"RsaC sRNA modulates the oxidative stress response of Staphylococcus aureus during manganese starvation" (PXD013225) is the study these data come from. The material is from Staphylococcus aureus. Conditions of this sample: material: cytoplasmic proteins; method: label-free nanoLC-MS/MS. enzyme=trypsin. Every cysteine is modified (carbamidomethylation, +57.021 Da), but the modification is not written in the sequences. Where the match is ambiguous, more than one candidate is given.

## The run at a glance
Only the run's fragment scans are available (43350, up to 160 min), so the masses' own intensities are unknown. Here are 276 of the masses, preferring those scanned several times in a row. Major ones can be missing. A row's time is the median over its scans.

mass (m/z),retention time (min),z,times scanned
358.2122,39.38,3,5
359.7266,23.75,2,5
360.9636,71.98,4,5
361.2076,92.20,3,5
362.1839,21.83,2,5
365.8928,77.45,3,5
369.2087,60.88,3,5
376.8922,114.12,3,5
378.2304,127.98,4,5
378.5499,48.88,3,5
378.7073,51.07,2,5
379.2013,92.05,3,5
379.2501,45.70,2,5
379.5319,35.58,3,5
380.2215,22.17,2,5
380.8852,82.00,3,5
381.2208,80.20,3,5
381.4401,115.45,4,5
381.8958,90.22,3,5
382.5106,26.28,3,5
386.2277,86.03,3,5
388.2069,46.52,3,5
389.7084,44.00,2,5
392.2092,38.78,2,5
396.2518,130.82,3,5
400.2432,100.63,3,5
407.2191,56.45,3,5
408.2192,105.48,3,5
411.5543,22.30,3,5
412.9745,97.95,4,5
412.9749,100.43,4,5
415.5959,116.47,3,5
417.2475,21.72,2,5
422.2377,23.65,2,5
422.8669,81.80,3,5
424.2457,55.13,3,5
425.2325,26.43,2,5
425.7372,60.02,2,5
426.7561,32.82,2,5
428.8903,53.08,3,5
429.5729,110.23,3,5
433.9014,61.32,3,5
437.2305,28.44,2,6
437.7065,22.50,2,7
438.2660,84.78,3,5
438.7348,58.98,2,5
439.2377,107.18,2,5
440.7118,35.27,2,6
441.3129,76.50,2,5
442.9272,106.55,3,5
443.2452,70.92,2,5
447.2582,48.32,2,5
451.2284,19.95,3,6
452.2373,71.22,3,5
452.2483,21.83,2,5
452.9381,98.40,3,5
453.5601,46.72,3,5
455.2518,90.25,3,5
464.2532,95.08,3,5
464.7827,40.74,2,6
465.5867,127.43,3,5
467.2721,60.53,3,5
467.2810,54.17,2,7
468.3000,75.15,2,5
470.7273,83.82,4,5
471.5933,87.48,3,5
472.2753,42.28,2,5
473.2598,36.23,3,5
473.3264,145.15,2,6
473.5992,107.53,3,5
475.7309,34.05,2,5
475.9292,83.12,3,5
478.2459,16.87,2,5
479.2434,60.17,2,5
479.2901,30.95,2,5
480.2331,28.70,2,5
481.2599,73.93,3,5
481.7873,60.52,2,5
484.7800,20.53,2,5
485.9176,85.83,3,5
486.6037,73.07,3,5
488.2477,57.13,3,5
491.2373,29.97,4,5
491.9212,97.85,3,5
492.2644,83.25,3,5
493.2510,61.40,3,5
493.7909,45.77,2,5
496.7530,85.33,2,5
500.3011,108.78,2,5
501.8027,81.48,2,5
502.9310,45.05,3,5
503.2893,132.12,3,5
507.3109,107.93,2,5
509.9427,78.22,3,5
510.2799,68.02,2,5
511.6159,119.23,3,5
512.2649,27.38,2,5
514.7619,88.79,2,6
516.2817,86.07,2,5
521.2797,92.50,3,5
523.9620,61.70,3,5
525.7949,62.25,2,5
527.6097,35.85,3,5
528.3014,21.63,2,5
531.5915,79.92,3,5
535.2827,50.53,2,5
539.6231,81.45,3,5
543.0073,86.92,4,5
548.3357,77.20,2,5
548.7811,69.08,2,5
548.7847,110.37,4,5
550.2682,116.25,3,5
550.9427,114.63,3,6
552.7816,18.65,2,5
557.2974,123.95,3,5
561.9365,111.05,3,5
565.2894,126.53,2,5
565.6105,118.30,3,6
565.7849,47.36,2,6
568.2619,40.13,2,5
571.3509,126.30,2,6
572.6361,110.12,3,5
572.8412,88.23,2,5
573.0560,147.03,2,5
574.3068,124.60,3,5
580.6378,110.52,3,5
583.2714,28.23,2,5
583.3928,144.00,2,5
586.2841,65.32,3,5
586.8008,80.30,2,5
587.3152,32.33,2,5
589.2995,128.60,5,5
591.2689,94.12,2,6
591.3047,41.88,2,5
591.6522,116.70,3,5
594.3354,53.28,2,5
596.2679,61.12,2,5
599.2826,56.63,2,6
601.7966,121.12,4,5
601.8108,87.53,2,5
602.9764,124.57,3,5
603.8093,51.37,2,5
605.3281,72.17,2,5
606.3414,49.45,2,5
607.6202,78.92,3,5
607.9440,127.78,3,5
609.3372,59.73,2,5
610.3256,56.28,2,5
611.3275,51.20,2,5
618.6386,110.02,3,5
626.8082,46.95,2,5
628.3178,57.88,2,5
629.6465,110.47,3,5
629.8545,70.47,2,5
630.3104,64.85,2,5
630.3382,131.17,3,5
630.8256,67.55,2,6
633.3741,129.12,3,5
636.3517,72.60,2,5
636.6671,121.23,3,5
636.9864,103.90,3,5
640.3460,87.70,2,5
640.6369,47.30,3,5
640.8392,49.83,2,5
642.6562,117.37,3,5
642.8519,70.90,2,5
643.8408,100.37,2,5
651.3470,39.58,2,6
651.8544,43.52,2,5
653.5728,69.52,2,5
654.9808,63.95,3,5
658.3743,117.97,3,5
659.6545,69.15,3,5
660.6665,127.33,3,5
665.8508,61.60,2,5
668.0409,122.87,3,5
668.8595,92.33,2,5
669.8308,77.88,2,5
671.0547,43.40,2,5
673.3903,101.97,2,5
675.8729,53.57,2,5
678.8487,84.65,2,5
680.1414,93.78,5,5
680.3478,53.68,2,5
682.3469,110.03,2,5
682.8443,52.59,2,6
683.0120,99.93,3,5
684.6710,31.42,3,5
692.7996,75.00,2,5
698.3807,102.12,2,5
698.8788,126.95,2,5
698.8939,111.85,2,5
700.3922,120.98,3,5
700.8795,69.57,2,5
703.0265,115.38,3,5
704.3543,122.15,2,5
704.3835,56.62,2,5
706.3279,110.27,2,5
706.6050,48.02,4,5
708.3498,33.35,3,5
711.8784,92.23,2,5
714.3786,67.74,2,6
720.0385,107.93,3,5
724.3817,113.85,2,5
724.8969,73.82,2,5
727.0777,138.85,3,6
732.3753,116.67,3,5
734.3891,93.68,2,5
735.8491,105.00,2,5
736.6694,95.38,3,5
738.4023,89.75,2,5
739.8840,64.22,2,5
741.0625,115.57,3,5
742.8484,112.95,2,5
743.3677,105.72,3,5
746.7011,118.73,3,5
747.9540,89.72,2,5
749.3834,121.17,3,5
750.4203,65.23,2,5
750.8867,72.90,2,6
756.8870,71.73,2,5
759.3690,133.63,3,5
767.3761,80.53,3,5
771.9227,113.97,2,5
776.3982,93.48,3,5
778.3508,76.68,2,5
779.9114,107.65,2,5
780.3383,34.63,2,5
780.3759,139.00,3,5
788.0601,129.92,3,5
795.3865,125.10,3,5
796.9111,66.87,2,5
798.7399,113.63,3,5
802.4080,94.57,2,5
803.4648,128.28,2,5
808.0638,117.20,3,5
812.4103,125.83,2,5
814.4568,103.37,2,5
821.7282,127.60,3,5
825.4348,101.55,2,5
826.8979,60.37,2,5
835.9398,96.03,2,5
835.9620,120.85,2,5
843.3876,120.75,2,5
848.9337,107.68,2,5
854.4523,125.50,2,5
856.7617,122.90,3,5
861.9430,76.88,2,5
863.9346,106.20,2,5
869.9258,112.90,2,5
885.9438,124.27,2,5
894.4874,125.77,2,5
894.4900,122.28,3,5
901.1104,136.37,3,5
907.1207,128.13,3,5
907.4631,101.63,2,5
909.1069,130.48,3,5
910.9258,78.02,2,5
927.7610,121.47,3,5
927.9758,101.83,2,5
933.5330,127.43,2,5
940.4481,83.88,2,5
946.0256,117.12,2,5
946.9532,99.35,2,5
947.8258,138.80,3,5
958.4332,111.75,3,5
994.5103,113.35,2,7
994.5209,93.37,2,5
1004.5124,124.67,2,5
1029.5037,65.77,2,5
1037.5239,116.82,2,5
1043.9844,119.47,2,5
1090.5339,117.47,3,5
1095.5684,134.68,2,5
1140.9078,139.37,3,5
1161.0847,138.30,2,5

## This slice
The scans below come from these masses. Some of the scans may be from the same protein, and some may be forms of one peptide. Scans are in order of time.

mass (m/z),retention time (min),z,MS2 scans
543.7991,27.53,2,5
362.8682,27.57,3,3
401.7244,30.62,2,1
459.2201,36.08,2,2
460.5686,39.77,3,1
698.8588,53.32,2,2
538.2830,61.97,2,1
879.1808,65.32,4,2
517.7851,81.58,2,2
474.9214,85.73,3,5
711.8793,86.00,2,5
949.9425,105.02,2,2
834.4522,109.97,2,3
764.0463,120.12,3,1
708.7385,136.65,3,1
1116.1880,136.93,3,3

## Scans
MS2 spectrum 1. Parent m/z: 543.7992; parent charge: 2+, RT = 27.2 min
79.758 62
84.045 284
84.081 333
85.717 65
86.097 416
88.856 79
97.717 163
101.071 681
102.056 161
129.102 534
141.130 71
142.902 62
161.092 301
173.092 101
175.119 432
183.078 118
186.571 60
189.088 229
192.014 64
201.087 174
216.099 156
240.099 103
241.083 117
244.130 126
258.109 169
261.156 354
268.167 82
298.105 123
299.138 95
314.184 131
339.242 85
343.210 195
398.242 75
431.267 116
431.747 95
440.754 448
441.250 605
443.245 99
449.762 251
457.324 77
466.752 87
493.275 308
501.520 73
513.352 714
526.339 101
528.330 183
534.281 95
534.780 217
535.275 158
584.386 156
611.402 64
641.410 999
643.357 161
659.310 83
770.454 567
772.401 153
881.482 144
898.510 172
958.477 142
Interpretation: TSQEGAPLKR 0.99
Source protein: 1-acyl-sn-glycerol-3-phosphate acyltransferase (plsC, A0A0Z4YCD1)
Peak assignments:
79.758 62 ?
84.045 284 E-H2O immonium
84.081 333 K-NH3 immonium
85.717 65 ?
86.097 416 L/I immonium
88.856 79 ?
97.717 163 ?
101.071 681 Q immonium
102.056 161 E immonium
129.102 534 ?
141.130 71 ?
142.902 62 ?
161.092 301 a2
173.092 101 ?
175.119 432 y1
183.078 118 ?
186.571 60 ?
189.088 229 b2
192.014 64 ?
201.087 174 ?
216.099 156 int(SQ)
240.099 103 int(QE-H2O)
241.083 117 ?
244.130 126 ?
258.109 169 int(QE)
261.156 354 ?
268.167 82 ?
298.105 123 ?
299.138 95 b3-H2O
314.184 131 ?
339.242 85 int(PLK)
343.210 195 ?
398.242 75 ?
431.267 116 ?
431.747 95 ?
440.754 448 y8-H2O++
441.250 605 y8-NH3++
443.245 99 ?
449.762 251 y8++
457.324 77 ?
466.752 87 ?
493.275 308 y9++
501.520 73 ?
513.352 714 y4
526.339 101 ?
528.330 183 ?
534.281 95 ?
534.780 217 ?
535.275 158 ?
584.386 156 y5
611.402 64 ?
641.410 999 y6
643.357 161 ?
659.310 83 ?
770.454 567 y7
772.401 153 ?
881.482 144 y8-NH3
898.510 172 y8
958.477 142 ?

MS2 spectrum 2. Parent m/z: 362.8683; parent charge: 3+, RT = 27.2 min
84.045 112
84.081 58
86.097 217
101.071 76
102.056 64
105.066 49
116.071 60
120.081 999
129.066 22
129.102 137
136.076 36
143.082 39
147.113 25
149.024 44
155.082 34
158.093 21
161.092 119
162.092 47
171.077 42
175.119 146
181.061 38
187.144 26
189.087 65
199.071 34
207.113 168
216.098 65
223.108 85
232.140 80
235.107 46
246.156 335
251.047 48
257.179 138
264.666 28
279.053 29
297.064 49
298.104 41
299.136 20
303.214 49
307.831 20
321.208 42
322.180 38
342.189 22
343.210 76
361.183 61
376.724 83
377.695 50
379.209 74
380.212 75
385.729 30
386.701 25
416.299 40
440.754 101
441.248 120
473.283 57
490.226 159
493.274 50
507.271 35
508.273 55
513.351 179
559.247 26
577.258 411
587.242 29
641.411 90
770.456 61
Same neutral mass as scan 1, in a different charge state and at about the same time. Shared peaks include that scan's b2, y1, y4, y6, y7 and y9++.
Interpretation: TSQEGAPLKR 0.99
Source protein: 1-acyl-sn-glycerol-3-phosphate acyltransferase (plsC, A0A0Z4YCD1)
Peak assignments:
84.045 112 E-H2O immonium
84.081 58 K-NH3 immonium
86.097 217 L/I immonium
101.071 76 Q immonium
102.056 64 E immonium
105.066 49 ?
116.071 60 ?
120.081 999 ?
129.066 22 ?
129.102 137 ?
136.076 36 ?
143.082 39 ?
147.113 25 ?
149.024 44 ?
155.082 34 ?
158.093 21 y1-NH3
161.092 119 a2
162.092 47 ?
171.077 42 b2-H2O
175.119 146 y1
181.061 38 ?
187.144 26 ?
189.087 65 b2
199.071 34 ?
207.113 168 ?
216.098 65 ?
223.108 85 ?
232.140 80 ?
235.107 46 ?
246.156 335 ?
251.047 48 ?
257.179 138 y4++
264.666 28 ?
279.053 29 ?
297.064 49 ?
298.104 41 ?
299.136 20 b3-H2O
303.214 49 y2
307.831 20 ?
321.208 42 y6++
322.180 38 ?
342.189 22 ?
343.210 76 ?
361.183 61 ?
376.724 83 y7-H2O++
377.695 50 ?
379.209 74 ?
380.212 75 ?
385.729 30 y7++
386.701 25 ?
416.299 40 y3
440.754 101 y8-H2O++
441.248 120 y8-NH3++
473.283 57 ?
490.226 159 ?
493.274 50 y9++
507.271 35 ?
508.273 55 ?
513.351 179 y4
559.247 26 ?
577.258 411 ?
587.242 29 ?
641.411 90 y6
770.456 61 y7

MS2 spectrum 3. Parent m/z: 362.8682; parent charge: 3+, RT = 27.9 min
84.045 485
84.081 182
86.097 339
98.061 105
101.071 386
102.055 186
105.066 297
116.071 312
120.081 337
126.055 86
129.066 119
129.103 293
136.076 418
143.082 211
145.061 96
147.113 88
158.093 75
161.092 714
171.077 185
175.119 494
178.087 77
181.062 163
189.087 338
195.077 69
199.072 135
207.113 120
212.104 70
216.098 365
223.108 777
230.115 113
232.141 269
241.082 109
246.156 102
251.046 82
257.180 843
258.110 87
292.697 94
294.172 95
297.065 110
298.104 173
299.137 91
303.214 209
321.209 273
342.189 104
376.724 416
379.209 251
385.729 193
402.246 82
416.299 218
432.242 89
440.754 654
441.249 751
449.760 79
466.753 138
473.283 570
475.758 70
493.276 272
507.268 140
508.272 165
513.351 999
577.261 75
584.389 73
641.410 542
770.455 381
Same precursor as scan 2. Shared peaks include scan 2's y3, y4, y4++, y6, y6++, y7, y7++ and y9++.
Interpretation: TSQEGAPLKR 0.99
Source protein: 1-acyl-sn-glycerol-3-phosphate acyltransferase (plsC, A0A0Z4YCD1)
Peak assignments:
84.045 485 E-H2O immonium
84.081 182 K-NH3 immonium
86.097 339 L/I immonium
98.061 105 ?
101.071 386 Q immonium
102.055 186 E immonium
105.066 297 ?
116.071 312 ?
120.081 337 ?
126.055 86 ?
129.066 119 int(GA)
129.103 293 ?
136.076 418 ?
143.082 211 ?
145.061 96 ?
147.113 88 ?
158.093 75 y1-NH3
161.092 714 a2
171.077 185 b2-H2O
175.119 494 y1
178.087 77 ?
181.062 163 ?
189.087 338 b2
195.077 69 ?
199.072 135 ?
207.113 120 ?
212.104 70 ?
216.098 365 int(SQ)
223.108 777 ?
230.115 113 int(QE-CO)
232.141 269 ?
241.082 109 ?
246.156 102 ?
251.046 82 ?
257.180 843 y4++
258.110 87 int(QE)
292.697 94 y5++
294.172 95 ?
297.065 110 ?
298.104 173 ?
299.137 91 b3-H2O
303.214 209 y2
321.209 273 y6++
342.189 104 ?
376.724 416 y7-H2O++
379.209 251 ?
385.729 193 y7++
402.246 82 ?
416.299 218 y3
432.242 89 ?
440.754 654 y8-H2O++
441.249 751 y8-NH3++
449.760 79 y8++
466.753 138 ?
473.283 570 ?
475.758 70 ?
493.276 272 y9++
507.268 140 ?
508.272 165 ?
513.351 999 y4
577.261 75 ?
584.389 73 y5
641.410 542 y6
770.455 381 y7

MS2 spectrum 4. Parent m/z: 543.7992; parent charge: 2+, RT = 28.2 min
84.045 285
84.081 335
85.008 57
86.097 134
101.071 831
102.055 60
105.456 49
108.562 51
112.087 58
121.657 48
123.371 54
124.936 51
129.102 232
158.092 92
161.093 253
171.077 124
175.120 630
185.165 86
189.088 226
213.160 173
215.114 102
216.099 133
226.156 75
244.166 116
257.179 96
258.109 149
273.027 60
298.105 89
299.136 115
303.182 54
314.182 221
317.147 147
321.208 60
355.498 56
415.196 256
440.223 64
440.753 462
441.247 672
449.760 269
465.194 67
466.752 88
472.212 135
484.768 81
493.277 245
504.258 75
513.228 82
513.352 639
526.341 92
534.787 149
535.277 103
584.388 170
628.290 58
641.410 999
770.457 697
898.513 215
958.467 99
The same precursor as scan 1. Shared peaks include scan 1's y1, y4, y5, y6, y7, y8, y8++ and y9++.
Interpretation: TSQEGAPLKR 0.99
Source protein: 1-acyl-sn-glycerol-3-phosphate acyltransferase (plsC, A0A0Z4YCD1)
Peak assignments:
84.045 285 E-H2O immonium
84.081 335 K-NH3 immonium
85.008 57 ?
86.097 134 L/I immonium
101.071 831 Q immonium
102.055 60 E immonium
105.456 49 ?
108.562 51 ?
112.087 58 R-NH3 immonium
121.657 48 ?
123.371 54 ?
124.936 51 ?
129.102 232 ?
158.092 92 y1-NH3
161.093 253 a2
171.077 124 b2-H2O
175.120 630 y1
185.165 86 ?
189.088 226 b2
213.160 173 ?
215.114 102 ?
216.099 133 int(SQ)
226.156 75 ?
244.166 116 ?
257.179 96 ?
258.109 149 int(QE)
273.027 60 ?
298.105 89 ?
299.136 115 b3-H2O
303.182 54 ?
314.182 221 ?
317.147 147 b3
321.208 60 y6++
355.498 56 ?
415.196 256 ?
440.223 64 ?
440.753 462 y8-H2O++
441.247 672 y8-NH3++
449.760 269 y8++
465.194 67 ?
466.752 88 ?
472.212 135 ?
484.768 81 y9-NH3++
493.277 245 y9++
504.258 75 ?
513.228 82 ?
513.352 639 y4
526.341 92 ?
534.787 149 ?
535.277 103 ?
584.388 170 y5
628.290 58 ?
641.410 999 y6
770.457 697 y7
898.513 215 y8
958.467 99 ?

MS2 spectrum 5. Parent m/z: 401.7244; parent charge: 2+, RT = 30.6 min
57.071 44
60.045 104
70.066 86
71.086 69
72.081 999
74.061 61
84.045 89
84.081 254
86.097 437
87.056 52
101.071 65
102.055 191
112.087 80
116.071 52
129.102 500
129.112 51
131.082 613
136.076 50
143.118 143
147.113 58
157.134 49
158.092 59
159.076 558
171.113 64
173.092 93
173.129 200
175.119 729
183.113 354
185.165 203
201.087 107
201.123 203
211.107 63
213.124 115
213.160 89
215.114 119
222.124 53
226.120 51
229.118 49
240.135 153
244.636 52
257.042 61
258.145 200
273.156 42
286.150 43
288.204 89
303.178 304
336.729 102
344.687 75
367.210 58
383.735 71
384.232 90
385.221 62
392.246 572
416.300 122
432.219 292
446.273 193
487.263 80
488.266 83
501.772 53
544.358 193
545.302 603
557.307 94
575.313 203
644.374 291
Interpretation: SAVLEQR 0.99
Source protein: Tetrapyrrole methylase domain-containing protein (Q9ZEI8)
Peak assignments:
57.071 44 ?
60.045 104 a1
70.066 86 ?
71.086 69 ?
72.081 999 V immonium
74.061 61 ?
84.045 89 E-H2O immonium
84.081 254 ?
86.097 437 L/I immonium
87.056 52 ?
101.071 65 Q immonium
102.055 191 E immonium
112.087 80 R-NH3 immonium
116.071 52 ?
129.102 500 ?
129.112 51 R immonium
131.082 613 a2
136.076 50 ?
143.118 143 int(AV-CO)
147.113 58 ?
157.134 49 ?
158.092 59 y1-NH3
159.076 558 b2
171.113 64 int(AV)
173.092 93 ?
173.129 200 ?
175.119 729 y1
183.113 354 ?
185.165 203 int(VL-CO)
201.087 107 ?
201.123 203 ?
211.107 63 ?
213.124 115 ?
213.160 89 int(VL)
215.114 119 ?
222.124 53 ?
226.120 51 ?
229.118 49 ?
240.135 153 b3-H2O
244.636 52 ?
257.042 61 ?
258.145 200 b3
273.156 42 y4++
286.150 43 y2-NH3
288.204 89 ?
303.178 304 y2
336.729 102 ?
344.687 75 ?
367.210 58 ?
383.735 71 ?
384.232 90 ?
385.221 62 ?
392.246 572 ?
416.300 122 ?
432.219 292 y3
446.273 193 ?
487.263 80 ?
488.266 83 ?
501.772 53 ?
544.358 193 ?
545.302 603 y4
557.307 94 ?
575.313 203 ?
644.374 291 y5

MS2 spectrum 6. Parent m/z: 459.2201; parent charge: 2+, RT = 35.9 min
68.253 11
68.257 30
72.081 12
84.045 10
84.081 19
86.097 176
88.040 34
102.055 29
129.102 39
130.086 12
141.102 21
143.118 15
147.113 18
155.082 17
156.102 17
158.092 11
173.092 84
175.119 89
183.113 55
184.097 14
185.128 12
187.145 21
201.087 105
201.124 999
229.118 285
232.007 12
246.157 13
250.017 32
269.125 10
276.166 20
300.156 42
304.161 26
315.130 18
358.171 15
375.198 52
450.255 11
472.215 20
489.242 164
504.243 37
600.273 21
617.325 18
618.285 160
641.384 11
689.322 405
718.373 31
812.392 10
Interpretation: DLAENAER 0.99
Source protein: PTS lactose transporter subunit IIB (BN1321_80049, A0A0U1MXD2)
Peak assignments:
68.253 11 ?
68.257 30 ?
72.081 12 ?
84.045 10 E-H2O immonium
84.081 19 ?
86.097 176 L/I immonium
88.040 34 a1
102.055 29 E immonium
129.102 39 ?
130.086 12 ?
141.102 21 ?
143.118 15 ?
147.113 18 ?
155.082 17 ?
156.102 17 ?
158.092 11 y1-NH3
173.092 84 int(AE-CO)
175.119 89 y1
183.113 55 ?
184.097 14 ?
185.128 12 int(LA)
187.145 21 ?
201.087 105 int(AE)
201.124 999 a2
229.118 285 b2
232.007 12 ?
246.157 13 ?
250.017 32 ?
269.125 10 ?
276.166 20 ?
300.156 42 b3
304.161 26 y2
315.130 18 int(AEN)
358.171 15 y3-NH3
375.198 52 y3
450.255 11 ?
472.215 20 y4-NH3
489.242 164 y4
504.243 37 ?
600.273 21 y5-H2O
617.325 18 ?
618.285 160 y5
641.384 11 ?
689.322 405 y6
718.373 31 ?
812.392 10 ?

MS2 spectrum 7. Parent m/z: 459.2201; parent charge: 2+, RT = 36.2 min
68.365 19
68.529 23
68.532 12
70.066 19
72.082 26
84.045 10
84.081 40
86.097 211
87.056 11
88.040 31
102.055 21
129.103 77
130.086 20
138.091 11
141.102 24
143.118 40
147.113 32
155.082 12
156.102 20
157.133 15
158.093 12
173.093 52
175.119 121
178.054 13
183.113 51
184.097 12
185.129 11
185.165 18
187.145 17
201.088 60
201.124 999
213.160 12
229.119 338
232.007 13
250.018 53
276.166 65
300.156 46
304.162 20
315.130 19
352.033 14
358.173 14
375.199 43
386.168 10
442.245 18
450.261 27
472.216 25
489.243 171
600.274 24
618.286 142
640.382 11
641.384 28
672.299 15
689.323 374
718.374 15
Same precursor as scan 6 and at about the same time. Shared peaks include that scan's b2, b3, y1, y2, y3, y4, y5 and y6.
Interpretation: DLAENAER 0.99
Source protein: PTS lactose transporter subunit IIB (BN1321_80049, A0A0U1MXD2)
Peak assignments:
68.365 19 ?
68.529 23 ?
68.532 12 ?
70.066 19 ?
72.082 26 ?
84.045 10 E-H2O immonium
84.081 40 ?
86.097 211 L/I immonium
87.056 11 N immonium
88.040 31 a1
102.055 21 E immonium
129.103 77 ?
130.086 20 ?
138.091 11 ?
141.102 24 ?
143.118 40 ?
147.113 32 ?
155.082 12 ?
156.102 20 ?
157.133 15 int(LA-CO)
158.093 12 y1-NH3
173.093 52 int(AE-CO)
175.119 121 y1
178.054 13 ?
183.113 51 ?
184.097 12 ?
185.129 11 int(LA)
185.165 18 ?
187.145 17 ?
201.088 60 int(AE)
201.124 999 a2
213.160 12 ?
229.119 338 b2
232.007 13 ?
250.018 53 ?
276.166 65 ?
300.156 46 b3
304.162 20 y2
315.130 19 int(AEN)
352.033 14 ?
358.173 14 y3-NH3
375.199 43 y3
386.168 10 int(AENA)
442.245 18 ?
450.261 27 ?
472.216 25 y4-NH3
489.243 171 y4
600.274 24 y5-H2O
618.286 142 y5
640.382 11 ?
641.384 28 ?
672.299 15 y6-NH3
689.323 374 y6
718.374 15 ?

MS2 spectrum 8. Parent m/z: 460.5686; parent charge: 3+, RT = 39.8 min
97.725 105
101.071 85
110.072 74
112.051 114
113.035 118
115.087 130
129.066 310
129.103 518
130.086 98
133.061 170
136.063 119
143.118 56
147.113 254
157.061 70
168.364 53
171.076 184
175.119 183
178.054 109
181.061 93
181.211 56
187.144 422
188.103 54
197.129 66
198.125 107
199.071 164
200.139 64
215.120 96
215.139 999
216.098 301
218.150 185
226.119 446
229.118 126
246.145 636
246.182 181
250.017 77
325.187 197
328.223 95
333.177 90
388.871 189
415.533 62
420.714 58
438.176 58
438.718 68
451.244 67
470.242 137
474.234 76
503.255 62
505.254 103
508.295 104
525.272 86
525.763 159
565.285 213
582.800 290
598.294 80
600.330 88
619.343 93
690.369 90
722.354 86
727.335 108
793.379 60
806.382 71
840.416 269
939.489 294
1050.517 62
Interpretation: none found

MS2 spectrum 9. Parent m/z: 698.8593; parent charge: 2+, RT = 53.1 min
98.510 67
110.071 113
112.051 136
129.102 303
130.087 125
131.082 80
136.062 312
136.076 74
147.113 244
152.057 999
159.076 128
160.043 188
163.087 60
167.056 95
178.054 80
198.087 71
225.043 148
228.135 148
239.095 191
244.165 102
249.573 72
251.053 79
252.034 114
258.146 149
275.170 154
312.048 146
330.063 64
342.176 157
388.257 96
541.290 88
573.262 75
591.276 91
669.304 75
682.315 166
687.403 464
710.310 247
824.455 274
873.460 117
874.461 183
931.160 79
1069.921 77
Interpretation: GTGEDIHPTTLQK 0.99
Source protein: Ribonuclease R (rnr, A0A8G2HZV1)
Peak assignments:
98.510 67 ?
110.071 113 H immonium
112.051 136 ?
129.102 303 y1-H2O
130.087 125 y1-NH3
131.082 80 a2
136.062 312 ?
136.076 74 ?
147.113 244 y1
152.057 999 ?
159.076 128 b2
160.043 188 ?
163.087 60 ?
167.056 95 ?
178.054 80 ?
198.087 71 b3-H2O
225.043 148 ?
228.135 148 ?
239.095 191 ?
244.165 102 ?
249.573 72 ?
251.053 79 ?
252.034 114 ?
258.146 149 y2-NH3
275.170 154 y2
312.048 146 ?
330.063 64 ?
342.176 157 ?
388.257 96 y3
541.290 88 ?
573.262 75 b6
591.276 91 ?
669.304 75 ?
682.315 166 a7
687.403 464 y6
710.310 247 b7
824.455 274 y7
873.460 117 ?
874.461 183 ?
931.160 79 ?
1069.921 77 ?

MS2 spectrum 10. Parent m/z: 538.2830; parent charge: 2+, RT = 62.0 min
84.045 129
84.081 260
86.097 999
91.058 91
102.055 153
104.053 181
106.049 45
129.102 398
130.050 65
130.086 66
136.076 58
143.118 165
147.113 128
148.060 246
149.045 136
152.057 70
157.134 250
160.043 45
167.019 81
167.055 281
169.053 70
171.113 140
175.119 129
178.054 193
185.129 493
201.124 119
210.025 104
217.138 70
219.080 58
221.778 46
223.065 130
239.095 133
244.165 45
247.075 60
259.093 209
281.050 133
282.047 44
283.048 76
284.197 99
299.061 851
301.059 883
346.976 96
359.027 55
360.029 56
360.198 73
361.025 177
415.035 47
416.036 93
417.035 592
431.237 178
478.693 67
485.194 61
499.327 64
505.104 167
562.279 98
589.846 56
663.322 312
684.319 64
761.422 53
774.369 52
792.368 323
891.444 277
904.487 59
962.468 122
Interpretation: IAVETMAGQR 0.99
Source protein: Uncharacterized protein (QU38_14935, A0AA40JJY6)
Peak assignments:
84.045 129 E-H2O immonium
84.081 260 ?
86.097 999 L/I immonium
91.058 91 ?
102.055 153 E immonium
104.053 181 M immonium
106.049 45 ?
129.102 398 ?
130.050 65 ?
130.086 66 ?
136.076 58 ?
143.118 165 ?
147.113 128 ?
148.060 246 ?
149.045 136 ?
152.057 70 ?
157.134 250 a2
160.043 45 ?
167.019 81 ?
167.055 281 ?
169.053 70 ?
171.113 140 ?
175.119 129 y1
178.054 193 ?
185.129 493 b2
201.124 119 ?
210.025 104 ?
217.138 70 ?
219.080 58 ?
221.778 46 ?
223.065 130 ?
239.095 133 ?
244.165 45 ?
247.075 60 ?
259.093 209 ?
281.050 133 ?
282.047 44 ?
283.048 76 ?
284.197 99 b3
299.061 851 ?
301.059 883 ?
346.976 96 ?
359.027 55 ?
360.029 56 ?
360.198 73 y3
361.025 177 ?
415.035 47 ?
416.036 93 ?
417.035 592 ?
431.237 178 y4
478.693 67 ?
485.194 61 ?
499.327 64 ?
505.104 167 ?
562.279 98 y5
589.846 56 ?
663.322 312 y6
684.319 64 ?
761.422 53 ?
774.369 52 ?
792.368 323 y7
891.444 277 y8
904.487 59 ?
962.468 122 y9

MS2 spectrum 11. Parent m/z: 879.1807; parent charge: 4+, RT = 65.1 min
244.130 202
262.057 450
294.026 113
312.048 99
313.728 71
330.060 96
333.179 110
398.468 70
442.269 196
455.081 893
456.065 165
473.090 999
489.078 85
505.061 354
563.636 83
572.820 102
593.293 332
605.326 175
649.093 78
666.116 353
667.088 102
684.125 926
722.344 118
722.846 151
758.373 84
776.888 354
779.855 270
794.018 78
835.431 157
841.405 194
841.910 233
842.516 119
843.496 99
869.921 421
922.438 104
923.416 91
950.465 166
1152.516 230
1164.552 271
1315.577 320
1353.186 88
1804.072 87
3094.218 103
Interpretation: no confident match

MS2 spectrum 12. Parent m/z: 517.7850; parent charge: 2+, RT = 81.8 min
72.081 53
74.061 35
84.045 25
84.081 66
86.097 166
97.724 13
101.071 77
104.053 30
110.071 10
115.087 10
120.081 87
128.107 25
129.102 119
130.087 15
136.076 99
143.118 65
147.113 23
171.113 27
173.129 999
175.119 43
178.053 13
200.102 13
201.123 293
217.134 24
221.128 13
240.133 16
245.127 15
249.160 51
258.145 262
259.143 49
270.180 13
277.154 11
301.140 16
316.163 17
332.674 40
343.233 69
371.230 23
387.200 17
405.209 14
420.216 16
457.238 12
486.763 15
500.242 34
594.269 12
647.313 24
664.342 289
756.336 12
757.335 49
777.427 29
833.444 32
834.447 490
Interpretation: TVGIFPTGSR 0.99
Source protein: 1-acyl-sn-glycerol-3-phosphate acyltransferase (plsC, A0A0Z4YCD1)
Peak assignments:
72.081 53 V immonium
74.061 35 a1
84.045 25 ?
84.081 66 ?
86.097 166 L/I immonium
97.724 13 ?
101.071 77 ?
104.053 30 ?
110.071 10 ?
115.087 10 ?
120.081 87 F immonium
128.107 25 ?
129.102 119 ?
130.087 15 ?
136.076 99 ?
143.118 65 int(GI-CO)
147.113 23 ?
171.113 27 int(GI)
173.129 999 a2
175.119 43 y1
178.053 13 ?
200.102 13 ?
201.123 293 b2
217.134 24 ?
221.128 13 ?
240.133 16 b3-H2O
245.127 15 y2-NH3
249.160 51 ?
258.145 262 b3
259.143 49 y5++
270.180 13 int(VGI)
277.154 11 ?
301.140 16 ?
316.163 17 ?
332.674 40 y6++
343.233 69 a4
371.230 23 b4
387.200 17 ?
405.209 14 ?
420.216 16 y4
457.238 12 ?
486.763 15 ?
500.242 34 y5-NH3
594.269 12 ?
647.313 24 y6-NH3
664.342 289 y6
756.336 12 ?
757.335 49 ?
777.427 29 y7
833.444 32 ?
834.447 490 y8

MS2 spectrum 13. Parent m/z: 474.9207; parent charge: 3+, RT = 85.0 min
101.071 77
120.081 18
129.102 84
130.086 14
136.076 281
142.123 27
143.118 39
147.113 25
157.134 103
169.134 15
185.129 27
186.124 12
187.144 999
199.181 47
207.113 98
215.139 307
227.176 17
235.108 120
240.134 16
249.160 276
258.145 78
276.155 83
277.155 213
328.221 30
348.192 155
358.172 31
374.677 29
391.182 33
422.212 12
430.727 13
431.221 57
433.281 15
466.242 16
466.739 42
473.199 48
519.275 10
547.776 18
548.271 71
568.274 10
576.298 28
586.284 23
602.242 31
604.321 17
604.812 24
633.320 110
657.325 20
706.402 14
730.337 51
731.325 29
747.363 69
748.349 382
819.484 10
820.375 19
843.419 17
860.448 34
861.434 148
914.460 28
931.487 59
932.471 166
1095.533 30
Interpretation: YGKITINLEDEK 0.99
Source protein: Superantigen-like protein SSL7 (TMSFP482_03710, A0A5S9C380)
Peak assignments:
101.071 77 ?
120.081 18 ?
129.102 84 y1-H2O
130.086 14 y1-NH3
136.076 281 Y immonium
142.123 27 ?
143.118 39 ?
147.113 25 y1
157.134 103 ?
169.134 15 ?
185.129 27 ?
186.124 12 ?
187.144 999 ?
199.181 47 ?
207.113 98 ?
215.139 307 ?
227.176 17 ?
235.108 120 ?
240.134 16 ?
249.160 276 ?
258.145 78 y2-H2O
276.155 83 y2
277.155 213 ?
328.221 30 ?
348.192 155 ?
358.172 31 ?
374.677 29 ?
391.182 33 y3
422.212 12 y7-NH3++
430.727 13 y7++
431.221 57 ?
433.281 15 ?
466.242 16 ?
466.739 42 ?
473.199 48 ?
519.275 10 ?
547.776 18 ?
548.271 71 ?
568.274 10 ?
576.298 28 ?
586.284 23 ?
602.242 31 ?
604.321 17 ?
604.812 24 ?
633.320 110 y5
657.325 20 ?
706.402 14 ?
730.337 51 y6-NH3
731.325 29 ?
747.363 69 y6
748.349 382 ?
819.484 10 ?
820.375 19 ?
843.419 17 y7-NH3
860.448 34 y7
861.434 148 ?
914.460 28 ?
931.487 59 ?
932.471 166 ?
1095.533 30 ?

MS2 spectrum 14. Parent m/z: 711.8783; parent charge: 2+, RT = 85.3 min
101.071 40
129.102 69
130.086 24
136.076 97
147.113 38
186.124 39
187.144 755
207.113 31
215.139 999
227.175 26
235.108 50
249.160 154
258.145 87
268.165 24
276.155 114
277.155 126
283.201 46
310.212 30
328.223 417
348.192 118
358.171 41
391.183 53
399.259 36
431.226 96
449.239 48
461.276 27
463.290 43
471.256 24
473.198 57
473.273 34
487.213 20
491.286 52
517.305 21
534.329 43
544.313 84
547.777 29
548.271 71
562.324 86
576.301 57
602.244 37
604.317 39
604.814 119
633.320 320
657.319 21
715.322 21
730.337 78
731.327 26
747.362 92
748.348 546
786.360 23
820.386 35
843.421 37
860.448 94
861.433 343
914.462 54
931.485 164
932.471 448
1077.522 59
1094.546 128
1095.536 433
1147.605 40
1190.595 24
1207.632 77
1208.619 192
The same neutral mass as scan 13, at another charge and at about the same time. The peaks in common include that scan's y1, y2, y3, y5, y6 and y7.
Interpretation: YGKITINLEDEK 0.90
Source protein: Superantigen-like protein SSL7 (TMSFP482_03710, A0A5S9C380)
Peak assignments:
101.071 40 ?
129.102 69 y1-H2O
130.086 24 y1-NH3
136.076 97 Y immonium
147.113 38 y1
186.124 39 ?
187.144 755 ?
207.113 31 ?
215.139 999 ?
227.175 26 ?
235.108 50 ?
249.160 154 ?
258.145 87 y2-H2O
268.165 24 ?
276.155 114 y2
277.155 126 ?
283.201 46 ?
310.212 30 ?
328.223 417 ?
348.192 118 ?
358.171 41 ?
391.183 53 y3
399.259 36 ?
431.226 96 ?
449.239 48 ?
461.276 27 ?
463.290 43 ?
471.256 24 ?
473.198 57 ?
473.273 34 ?
487.213 20 ?
491.286 52 ?
517.305 21 ?
534.329 43 ?
544.313 84 ?
547.777 29 ?
548.271 71 ?
562.324 86 ?
576.301 57 ?
602.244 37 ?
604.317 39 ?
604.814 119 ?
633.320 320 y5
657.319 21 ?
715.322 21 ?
730.337 78 y6-NH3
731.327 26 ?
747.362 92 y6
748.348 546 ?
786.360 23 ?
820.386 35 ?
843.421 37 y7-NH3
860.448 94 y7
861.433 343 ?
914.462 54 ?
931.485 164 ?
932.471 448 ?
1077.522 59 ?
1094.546 128 ?
1095.536 433 ?
1147.605 40 b10
1190.595 24 ?
1207.632 77 ?
1208.619 192 ?

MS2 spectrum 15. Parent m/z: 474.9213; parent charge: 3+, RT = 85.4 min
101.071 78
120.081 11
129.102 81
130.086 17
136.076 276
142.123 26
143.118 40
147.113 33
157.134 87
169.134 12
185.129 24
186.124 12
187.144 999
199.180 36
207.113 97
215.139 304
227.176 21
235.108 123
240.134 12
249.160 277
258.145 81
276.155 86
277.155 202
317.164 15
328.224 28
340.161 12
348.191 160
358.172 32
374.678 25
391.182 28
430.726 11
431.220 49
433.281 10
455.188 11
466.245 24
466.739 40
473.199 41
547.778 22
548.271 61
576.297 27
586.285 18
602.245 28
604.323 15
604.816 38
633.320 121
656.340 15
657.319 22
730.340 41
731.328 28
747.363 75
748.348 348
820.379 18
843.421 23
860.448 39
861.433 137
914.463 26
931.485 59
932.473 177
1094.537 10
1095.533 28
The same neutral mass as scan 14, in a different charge state and at about the same time. Shared peaks include scan 14's y1, y2, y3, y5, y6 and y7.
Interpretation: YGKITINLEDEK 0.99
Source protein: Superantigen-like protein SSL7 (TMSFP482_03710, A0A5S9C380)
Peak assignments:
101.071 78 ?
120.081 11 ?
129.102 81 y1-H2O
130.086 17 y1-NH3
136.076 276 Y immonium
142.123 26 ?
143.118 40 ?
147.113 33 y1
157.134 87 ?
169.134 12 ?
185.129 24 ?
186.124 12 ?
187.144 999 ?
199.180 36 ?
207.113 97 ?
215.139 304 ?
227.176 21 ?
235.108 123 ?
240.134 12 ?
249.160 277 ?
258.145 81 y2-H2O
276.155 86 y2
277.155 202 ?
317.164 15 y5++
328.224 28 ?
340.161 12 ?
348.191 160 ?
358.172 32 ?
374.678 25 ?
391.182 28 y3
430.726 11 y7++
431.220 49 ?
433.281 10 ?
455.188 11 ?
466.245 24 ?
466.739 40 ?
473.199 41 ?
547.778 22 ?
548.271 61 ?
576.297 27 ?
586.285 18 ?
602.245 28 ?
604.323 15 ?
604.816 38 ?
633.320 121 y5
656.340 15 ?
657.319 22 ?
730.340 41 y6-NH3
731.328 28 ?
747.363 75 y6
748.348 348 ?
820.379 18 ?
843.421 23 y7-NH3
860.448 39 y7
861.433 137 ?
914.463 26 ?
931.485 59 ?
932.473 177 ?
1094.537 10 ?
1095.533 28 ?

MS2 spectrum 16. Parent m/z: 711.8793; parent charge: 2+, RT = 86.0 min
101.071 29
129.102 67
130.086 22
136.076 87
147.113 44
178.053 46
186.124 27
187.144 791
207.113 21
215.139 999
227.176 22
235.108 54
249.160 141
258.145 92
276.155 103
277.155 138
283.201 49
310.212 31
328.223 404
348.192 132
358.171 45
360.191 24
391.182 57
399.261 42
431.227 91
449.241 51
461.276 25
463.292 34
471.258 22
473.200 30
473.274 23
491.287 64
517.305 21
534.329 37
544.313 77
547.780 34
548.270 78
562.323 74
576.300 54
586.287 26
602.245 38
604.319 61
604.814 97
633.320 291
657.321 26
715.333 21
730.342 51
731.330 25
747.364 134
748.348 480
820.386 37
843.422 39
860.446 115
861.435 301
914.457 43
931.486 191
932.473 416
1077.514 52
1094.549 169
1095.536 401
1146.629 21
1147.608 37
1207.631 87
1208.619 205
Same neutral mass as scan 15, in a different charge state. Shared peaks include scan 15's y1, y2, y3, y5, y6 and y7.
Interpretation: YGKITINLEDEK 0.90
Source protein: Superantigen-like protein SSL7 (TMSFP482_03710, A0A5S9C380)
Peak assignments:
101.071 29 ?
129.102 67 y1-H2O
130.086 22 y1-NH3
136.076 87 Y immonium
147.113 44 y1
178.053 46 ?
186.124 27 ?
187.144 791 ?
207.113 21 ?
215.139 999 ?
227.176 22 ?
235.108 54 ?
249.160 141 ?
258.145 92 y2-H2O
276.155 103 y2
277.155 138 ?
283.201 49 ?
310.212 31 ?
328.223 404 ?
348.192 132 ?
358.171 45 ?
360.191 24 ?
391.182 57 y3
399.261 42 ?
431.227 91 ?
449.241 51 ?
461.276 25 ?
463.292 34 ?
471.258 22 ?
473.200 30 ?
473.274 23 ?
491.287 64 ?
517.305 21 ?
534.329 37 ?
544.313 77 ?
547.780 34 ?
548.270 78 ?
562.323 74 ?
576.300 54 ?
586.287 26 ?
602.245 38 ?
604.319 61 ?
604.814 97 ?
633.320 291 y5
657.321 26 ?
715.333 21 ?
730.342 51 y6-NH3
731.330 25 ?
747.364 134 y6
748.348 480 ?
820.386 37 ?
843.422 39 y7-NH3
860.446 115 y7
861.435 301 ?
914.457 43 ?
931.486 191 ?
932.473 416 ?
1077.514 52 ?
1094.549 169 ?
1095.536 401 ?
1146.629 21 ?
1147.608 37 b10
1207.631 87 ?
1208.619 205 ?

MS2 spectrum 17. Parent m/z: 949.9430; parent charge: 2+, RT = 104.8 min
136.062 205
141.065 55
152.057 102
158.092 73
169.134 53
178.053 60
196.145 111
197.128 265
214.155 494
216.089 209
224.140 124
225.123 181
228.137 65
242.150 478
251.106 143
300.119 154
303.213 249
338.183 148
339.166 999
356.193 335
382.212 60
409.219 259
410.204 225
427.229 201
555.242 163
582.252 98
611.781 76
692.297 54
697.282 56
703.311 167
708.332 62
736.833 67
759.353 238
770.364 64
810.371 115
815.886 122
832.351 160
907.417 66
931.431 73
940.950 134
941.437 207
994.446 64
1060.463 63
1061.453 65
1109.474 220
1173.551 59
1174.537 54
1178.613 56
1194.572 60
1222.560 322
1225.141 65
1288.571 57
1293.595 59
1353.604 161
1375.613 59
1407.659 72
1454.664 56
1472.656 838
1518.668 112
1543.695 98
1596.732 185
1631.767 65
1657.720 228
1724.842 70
Interpretation: QLNAPSDIEVEHSDIMT 0.99
Source protein: PTS lactose transporter subunit IIB (BN1321_80049, A0A0U1MXD2)
Peak assignments:
136.062 205 ?
141.065 55 ?
152.057 102 ?
158.092 73 ?
169.134 53 ?
178.053 60 ?
196.145 111 ?
197.128 265 ?
214.155 494 a2
216.089 209 ?
224.140 124 b2-H2O
225.123 181 b2-NH3
228.137 65 int(LN)
242.150 478 b2
251.106 143 y2
300.119 154 int(PSD)
303.213 249 ?
338.183 148 b3-H2O
339.166 999 b3-NH3
356.193 335 b3
382.212 60 ?
409.219 259 b4-H2O
410.204 225 b4-NH3
427.229 201 b4
555.242 163 ?
582.252 98 ?
611.781 76 ?
692.297 54 ?
697.282 56 ?
703.311 167 y6
708.332 62 b7-H2O
736.833 67 y13++
759.353 238 b14-H2O++
770.364 64 ?
810.371 115 ?
815.886 122 b15-H2O++
832.351 160 y7
907.417 66 ?
931.431 73 ?
940.950 134 ?
941.437 207 p-NH3++
994.446 64 ?
1060.463 63 y9
1061.453 65 ?
1109.474 220 ?
1173.551 59 y10
1174.537 54 ?
1178.613 56 ?
1194.572 60 ?
1222.560 322 ?
1225.141 65 ?
1288.571 57 y11
1293.595 59 ?
1353.604 161 ?
1375.613 59 y12
1407.659 72 ?
1454.664 56 ?
1472.656 838 y13
1518.668 112 b14-NH3
1543.695 98 y14
1596.732 185 ?
1631.767 65 b15-NH3
1657.720 228 ?
1724.842 70 ?

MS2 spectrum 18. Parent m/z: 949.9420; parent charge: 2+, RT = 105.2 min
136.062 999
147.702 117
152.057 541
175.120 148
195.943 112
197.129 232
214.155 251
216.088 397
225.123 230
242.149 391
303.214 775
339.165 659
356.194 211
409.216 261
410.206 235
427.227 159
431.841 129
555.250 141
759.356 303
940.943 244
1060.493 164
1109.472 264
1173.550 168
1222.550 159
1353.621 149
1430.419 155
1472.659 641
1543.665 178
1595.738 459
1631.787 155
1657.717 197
The same precursor as scan 17 and at about the same time. The peaks in common include scan 17's b2, b3, b4, y10, y13 and y14.
Interpretation: QLNAPSDIEVEHSDIMT 0.85
Source protein: PTS lactose transporter subunit IIB (BN1321_80049, A0A0U1MXD2)
Peak assignments:
136.062 999 ?
147.702 117 ?
152.057 541 ?
175.120 148 ?
195.943 112 ?
197.129 232 ?
214.155 251 a2
216.088 397 ?
225.123 230 b2-NH3
242.149 391 b2
303.214 775 ?
339.165 659 b3-NH3
356.194 211 b3
409.216 261 b4-H2O
410.206 235 b4-NH3
427.227 159 b4
431.841 129 ?
555.250 141 ?
759.356 303 b14-H2O++
940.943 244 p-H2O++
1060.493 164 ?
1109.472 264 ?
1173.550 168 y10
1222.550 159 ?
1353.621 149 ?
1430.419 155 ?
1472.659 641 y13
1543.665 178 y14
1595.738 459 ?
1631.787 155 b15-NH3
1657.717 197 y15

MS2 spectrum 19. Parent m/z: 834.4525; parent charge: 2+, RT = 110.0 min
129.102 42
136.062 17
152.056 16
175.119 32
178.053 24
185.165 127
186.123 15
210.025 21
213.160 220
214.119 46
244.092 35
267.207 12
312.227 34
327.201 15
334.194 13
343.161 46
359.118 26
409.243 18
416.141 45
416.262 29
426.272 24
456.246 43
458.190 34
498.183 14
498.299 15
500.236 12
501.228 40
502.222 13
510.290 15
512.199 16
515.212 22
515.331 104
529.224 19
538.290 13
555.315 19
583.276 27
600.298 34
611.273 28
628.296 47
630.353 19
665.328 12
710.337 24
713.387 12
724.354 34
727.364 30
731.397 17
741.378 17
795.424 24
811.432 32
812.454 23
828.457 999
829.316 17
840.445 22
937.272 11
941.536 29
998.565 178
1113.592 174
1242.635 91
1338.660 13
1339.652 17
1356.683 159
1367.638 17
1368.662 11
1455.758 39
Interpretation: VLVNEDGIPTDVQLR 0.99
Source protein: Ribonuclease R (rnr, A0A8G2HZV1)
Peak assignments:
129.102 42 ?
136.062 17 ?
152.056 16 ?
175.119 32 y1
178.053 24 ?
185.165 127 a2
186.123 15 int(VN-CO)
210.025 21 ?
213.160 220 b2
214.119 46 int(VN)
244.092 35 int(NE)
267.207 12 ?
312.227 34 b3
327.201 15 int(LVN)
334.194 13 ?
343.161 46 int(VNE)
359.118 26 int(NED)
409.243 18 b4-NH3
416.141 45 int(NEDG)
416.262 29 y3
426.272 24 b4
456.246 43 int(LVNE)
458.190 34 int(VNED)
498.183 14 ?
498.299 15 y4-NH3
500.236 12 ?
501.228 40 ?
502.222 13 ?
510.290 15 ?
512.199 16 ?
515.212 22 ?
515.331 104 y4
529.224 19 ?
538.290 13 b5-NH3
555.315 19 b5
583.276 27 ?
600.298 34 ?
611.273 28 ?
628.296 47 ?
630.353 19 y5
665.328 12 ?
710.337 24 b7-NH3
713.387 12 ?
724.354 34 ?
727.364 30 b7
731.397 17 ?
741.378 17 ?
795.424 24 ?
811.432 32 y7-NH3
812.454 23 a8
828.457 999 y7
829.316 17 ?
840.445 22 b8
937.272 11 ?
941.536 29 y8
998.565 178 y9
1113.592 174 y10
1242.635 91 y11
1338.660 13 y12-H2O
1339.652 17 y12-NH3
1356.683 159 y12
1367.638 17 ?
1368.662 11 ?
1455.758 39 y13

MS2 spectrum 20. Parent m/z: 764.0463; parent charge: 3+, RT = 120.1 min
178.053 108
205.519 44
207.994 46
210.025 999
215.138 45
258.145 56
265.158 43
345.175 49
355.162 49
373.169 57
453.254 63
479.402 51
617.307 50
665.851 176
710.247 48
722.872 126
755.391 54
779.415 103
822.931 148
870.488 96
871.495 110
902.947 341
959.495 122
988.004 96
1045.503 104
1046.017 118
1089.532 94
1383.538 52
Interpretation: LSN[+0.9840]GICSLNPNVDRLTLSCR 0.90
Source protein: Ribonuclease R (rnr, A0A8G2HZV1)
Peak assignments:
178.053 108 ?
205.519 44 ?
207.994 46 ?
210.025 999 ?
215.138 45 int(LT)
258.145 56 ?
265.158 43 ?
345.175 49 ?
355.162 49 b4-H2O
373.169 57 b4
453.254 63 y7++
479.402 51 ?
617.307 50 ?
665.851 176 y11++
710.247 48 ?
722.872 126 y12++
755.391 54 ?
779.415 103 y13++
822.931 148 y14++
870.488 96 ?
871.495 110 ?
902.947 341 y15++
959.495 122 y16++
988.004 96 y17++
1045.503 104 ?
1046.017 118 ?
1089.532 94 ?
1383.538 52 ?

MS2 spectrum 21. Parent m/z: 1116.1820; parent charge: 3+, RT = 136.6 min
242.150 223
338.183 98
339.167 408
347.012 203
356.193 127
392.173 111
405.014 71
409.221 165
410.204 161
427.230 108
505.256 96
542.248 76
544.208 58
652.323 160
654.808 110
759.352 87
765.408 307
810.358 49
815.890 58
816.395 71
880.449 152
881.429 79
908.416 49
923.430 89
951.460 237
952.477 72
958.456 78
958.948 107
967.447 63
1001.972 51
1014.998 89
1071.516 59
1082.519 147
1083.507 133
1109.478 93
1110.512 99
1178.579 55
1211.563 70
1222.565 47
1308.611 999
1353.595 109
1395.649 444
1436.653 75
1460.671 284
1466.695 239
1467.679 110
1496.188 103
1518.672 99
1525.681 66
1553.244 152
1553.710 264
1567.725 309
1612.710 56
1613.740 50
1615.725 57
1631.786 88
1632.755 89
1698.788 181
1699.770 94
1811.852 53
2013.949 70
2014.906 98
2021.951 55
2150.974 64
Relative to scan 17, this peptide measures about 1447.65 Da heavier. Recurring here: that scan's b2, b3 and b4. Moved by the same mass, divided by the ion's charge: that scan's y2 to 1698.788 (y15 here), y6 to 2150.974 (y19 here), y13++ to 1460.671 (y26++ here).
Interpretation: QLNAPSDIEVEHSDIMTASPEMADLFICGR 0.99
Source protein: PTS lactose transporter subunit IIB (BN1321_80049, A0A0U1MXD2)
Peak assignments:
242.150 223 b2
338.183 98 b3-H2O
339.167 408 b3-NH3
347.012 203 ?
356.193 127 b3
392.173 111 y3
405.014 71 ?
409.221 165 b4-H2O
410.204 161 b4-NH3
427.230 108 b4
505.256 96 y4
542.248 76 int(PSDIE)
544.208 58 int(PEMAD)
652.323 160 y5
654.808 110 y11++
759.352 87 b14-H2O++
765.408 307 y6
810.358 49 ?
815.890 58 b15-H2O++
816.395 71 b15-NH3++
880.449 152 y7
881.429 79 ?
908.416 49 ?
923.430 89 ?
951.460 237 y8
952.477 72 ?
958.456 78 ?
958.948 107 ?
967.447 63 b18-H2O++
1001.972 51 ?
1014.998 89 ?
1071.516 59 ?
1082.519 147 y9
1083.507 133 ?
1109.478 93 ?
1110.512 99 p-NH3+++
1178.579 55 b11-H2O
1211.563 70 y10
1222.565 47 ?
1308.611 999 y11
1353.595 109 ?
1395.649 444 y12
1436.653 75 ?
1460.671 284 y26++
1466.695 239 y13
1467.679 110 ?
1496.188 103 y27++
1518.672 99 b14-NH3
1525.681 66 ?
1553.244 152 ?
1553.710 264 ?
1567.725 309 y14
1612.710 56 ?
1613.740 50 ?
1615.725 57 ?
1631.786 88 ?
1632.755 89 ?
1698.788 181 y15
1699.770 94 ?
1811.852 53 y16
2013.949 70 ?
2014.906 98 ?
2021.951 55 ?
2150.974 64 y19

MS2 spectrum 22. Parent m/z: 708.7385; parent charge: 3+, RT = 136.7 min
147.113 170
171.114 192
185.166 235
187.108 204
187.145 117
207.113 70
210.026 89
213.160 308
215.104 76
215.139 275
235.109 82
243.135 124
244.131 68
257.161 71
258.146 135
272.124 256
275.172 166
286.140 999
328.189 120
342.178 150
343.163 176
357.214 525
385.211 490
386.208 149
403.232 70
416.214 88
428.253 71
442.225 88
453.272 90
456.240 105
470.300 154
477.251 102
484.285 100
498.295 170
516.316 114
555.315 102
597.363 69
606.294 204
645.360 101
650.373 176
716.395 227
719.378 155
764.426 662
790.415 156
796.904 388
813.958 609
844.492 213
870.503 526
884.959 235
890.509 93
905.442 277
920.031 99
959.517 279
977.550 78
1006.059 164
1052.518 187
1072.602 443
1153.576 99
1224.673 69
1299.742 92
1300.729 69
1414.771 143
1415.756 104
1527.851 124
Interpretation: LGDVLVLDNILDKAELQQK 0.99
Source protein: PTS lactose transporter subunit IIB (BN1321_80049, A0A0U1MXD2)
Peak assignments:
147.113 170 y1
171.114 192 b2
185.166 235 int(VL-CO)
187.108 204 int(DV-CO)
187.145 117 ?
207.113 70 ?
210.026 89 ?
213.160 308 int(VL)
215.104 76 int(DV)
215.139 275 int(EL-CO)
235.109 82 ?
243.135 124 int(EL)
244.131 68 int(DK)
257.161 71 y2-H2O
258.146 135 a3
272.124 256 int(GDV)
275.172 166 y2
286.140 999 b3
328.189 120 int(DVL)
342.178 150 ?
343.163 176 int(LDN)
357.214 525 a4
385.211 490 b4
386.208 149 y3-NH3
403.232 70 y3
416.214 88 ?
428.253 71 int(LDKA)
442.225 88 ?
453.272 90 ?
456.240 105 ?
470.300 154 a5
477.251 102 ?
484.285 100 ?
498.295 170 b5
516.316 114 y4
555.315 102 ?
597.363 69 b6
606.294 204 ?
645.360 101 y5
650.373 176 y11++
716.395 227 y6
719.378 155 ?
764.426 662 y13++
790.415 156 ?
796.904 388 ?
813.958 609 y14++
844.492 213 y7
870.503 526 y15++
884.959 235 ?
890.509 93 ?
905.442 277 ?
920.031 99 y16++
959.517 279 y8
977.550 78 y17++
1006.059 164 y18++
1052.518 187 ?
1072.602 443 y9
1153.576 99 ?
1224.673 69 ?
1299.742 92 y11
1300.729 69 ?
1414.771 143 y12
1415.756 104 ?
1527.851 124 y13

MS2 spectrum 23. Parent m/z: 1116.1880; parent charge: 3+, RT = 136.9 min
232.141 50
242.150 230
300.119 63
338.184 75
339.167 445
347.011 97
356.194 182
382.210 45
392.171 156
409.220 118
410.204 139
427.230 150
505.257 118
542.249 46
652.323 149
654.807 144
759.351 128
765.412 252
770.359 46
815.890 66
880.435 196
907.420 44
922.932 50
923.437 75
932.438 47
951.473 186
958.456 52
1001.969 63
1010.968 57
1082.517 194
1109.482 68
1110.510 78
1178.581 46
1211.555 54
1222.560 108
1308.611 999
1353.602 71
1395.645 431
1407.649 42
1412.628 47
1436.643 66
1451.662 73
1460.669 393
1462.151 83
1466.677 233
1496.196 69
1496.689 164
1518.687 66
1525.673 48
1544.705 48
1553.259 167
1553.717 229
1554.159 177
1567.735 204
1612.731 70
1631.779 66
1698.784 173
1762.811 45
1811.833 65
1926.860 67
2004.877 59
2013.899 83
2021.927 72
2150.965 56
Same precursor as scan 21 and at about the same time. The peaks in common include scan 21's y12, y13, y14, y15, y16, y19, y26++ and y27++.
Interpretation: QLNAPSDIEVEHSDIMTASPEMADLFICGR 0.99
Source protein: PTS lactose transporter subunit IIB (BN1321_80049, A0A0U1MXD2)
Peak assignments:
232.141 50 y2
242.150 230 b2
300.119 63 int(PSD)
338.184 75 b3-H2O
339.167 445 b3-NH3
347.011 97 ?
356.194 182 b3
382.210 45 ?
392.171 156 y3
409.220 118 b4-H2O
410.204 139 b4-NH3
427.230 150 b4
505.257 118 y4
542.249 46 int(PSDIE)
652.323 149 y5
654.807 144 y11++
759.351 128 b14-H2O++
765.412 252 y6
770.359 46 ?
815.890 66 b15-H2O++
880.435 196 y7
907.420 44 ?
922.932 50 ?
923.437 75 ?
932.438 47 b17-NH3++
951.473 186 y8
958.456 52 ?
1001.969 63 ?
1010.968 57 b19-H2O++
1082.517 194 y9
1109.482 68 ?
1110.510 78 p-NH3+++
1178.581 46 b11-H2O
1211.555 54 y10
1222.560 108 ?
1308.611 999 y11
1353.602 71 ?
1395.645 431 y12
1407.649 42 ?
1412.628 47 b26-H2O++
1436.643 66 ?
1451.662 73 y26-H2O++
1460.669 393 y26++
1462.151 83 ?
1466.677 233 y13
1496.196 69 y27++
1496.689 164 y27++ M+1
1518.687 66 b14-NH3
1525.673 48 ?
1544.705 48 y28-NH3++
1553.259 167 ?
1553.717 229 ?
1554.159 177 ?
1567.735 204 y14
1612.731 70 ?
1631.779 66 b15-NH3
1698.784 173 y15
1762.811 45 b16-NH3
1811.833 65 y16
1926.860 67 y17
2004.877 59 ?
2013.899 83 y18
2021.927 72 b19-NH3
2150.965 56 y19

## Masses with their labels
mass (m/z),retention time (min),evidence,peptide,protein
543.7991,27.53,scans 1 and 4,TSQEGAPLKR,plsC
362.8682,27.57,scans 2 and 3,TSQEGAPLKR,plsC
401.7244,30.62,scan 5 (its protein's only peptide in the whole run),SAVLEQR,Tetrapyrrole methylase domain-containing protein (Q9ZEI8) (rests on one peptide)
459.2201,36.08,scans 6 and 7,DLAENAER,PTS lactose transporter subunit IIB (A0A0U1MXD2)
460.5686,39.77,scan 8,unknown,-
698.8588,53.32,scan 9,GTGEDIHPTTLQK,rnr
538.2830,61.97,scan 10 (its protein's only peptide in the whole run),IAVETMAGQR,Uncharacterized protein (A0AA40JJY6) (rests on one peptide)
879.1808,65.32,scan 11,unknown,-
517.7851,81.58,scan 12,TVGIFPTGSR,plsC
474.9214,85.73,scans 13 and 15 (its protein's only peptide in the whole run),YGKITINLEDEK,Superantigen-like protein SSL7 (A0A5S9C380) (rests on one peptide)
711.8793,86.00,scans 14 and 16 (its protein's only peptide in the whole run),YGKITINLEDEK,Superantigen-like protein SSL7 (A0A5S9C380) (rests on one peptide)
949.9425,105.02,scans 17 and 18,QLNAPSDIEVEHSDIMT,PTS lactose transporter subunit IIB (A0A0U1MXD2)
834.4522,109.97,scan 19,VLVNEDGIPTDVQLR,rnr
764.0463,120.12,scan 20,LSN[+0.9840]GICSLNPNVDRLTLSCR,rnr
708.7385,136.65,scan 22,LGDVLVLDNILDKAELQQK,PTS lactose transporter subunit IIB (A0A0U1MXD2)
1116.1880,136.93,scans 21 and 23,QLNAPSDIEVEHSDIMTASPEMADLFICGR,PTS lactose transporter subunit IIB (A0A0U1MXD2)

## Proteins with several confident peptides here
- Scans 1, 2, 3, 4 and 12: 2 peptides of 1-acyl-sn-glycerol-3-phosphate acyltransferase (plsC, A0A0Z4YCD1). These scans cover residues 106-125 of its 205 residues.
- Scans 6, 7, 17, 18, 21, 22 and 23: 4 peptides of PTS lactose transporter subunit IIB (BN1321_80049, A0A0U1MXD2). These scans cover residues 27-83 of its 94 residues.
- Scans 9, 19 and 20: 3 peptides of Ribonuclease R (rnr, A0A8G2HZV1). These scans cover residues 328-347, 428-442 and 502-514 of its 790 residues.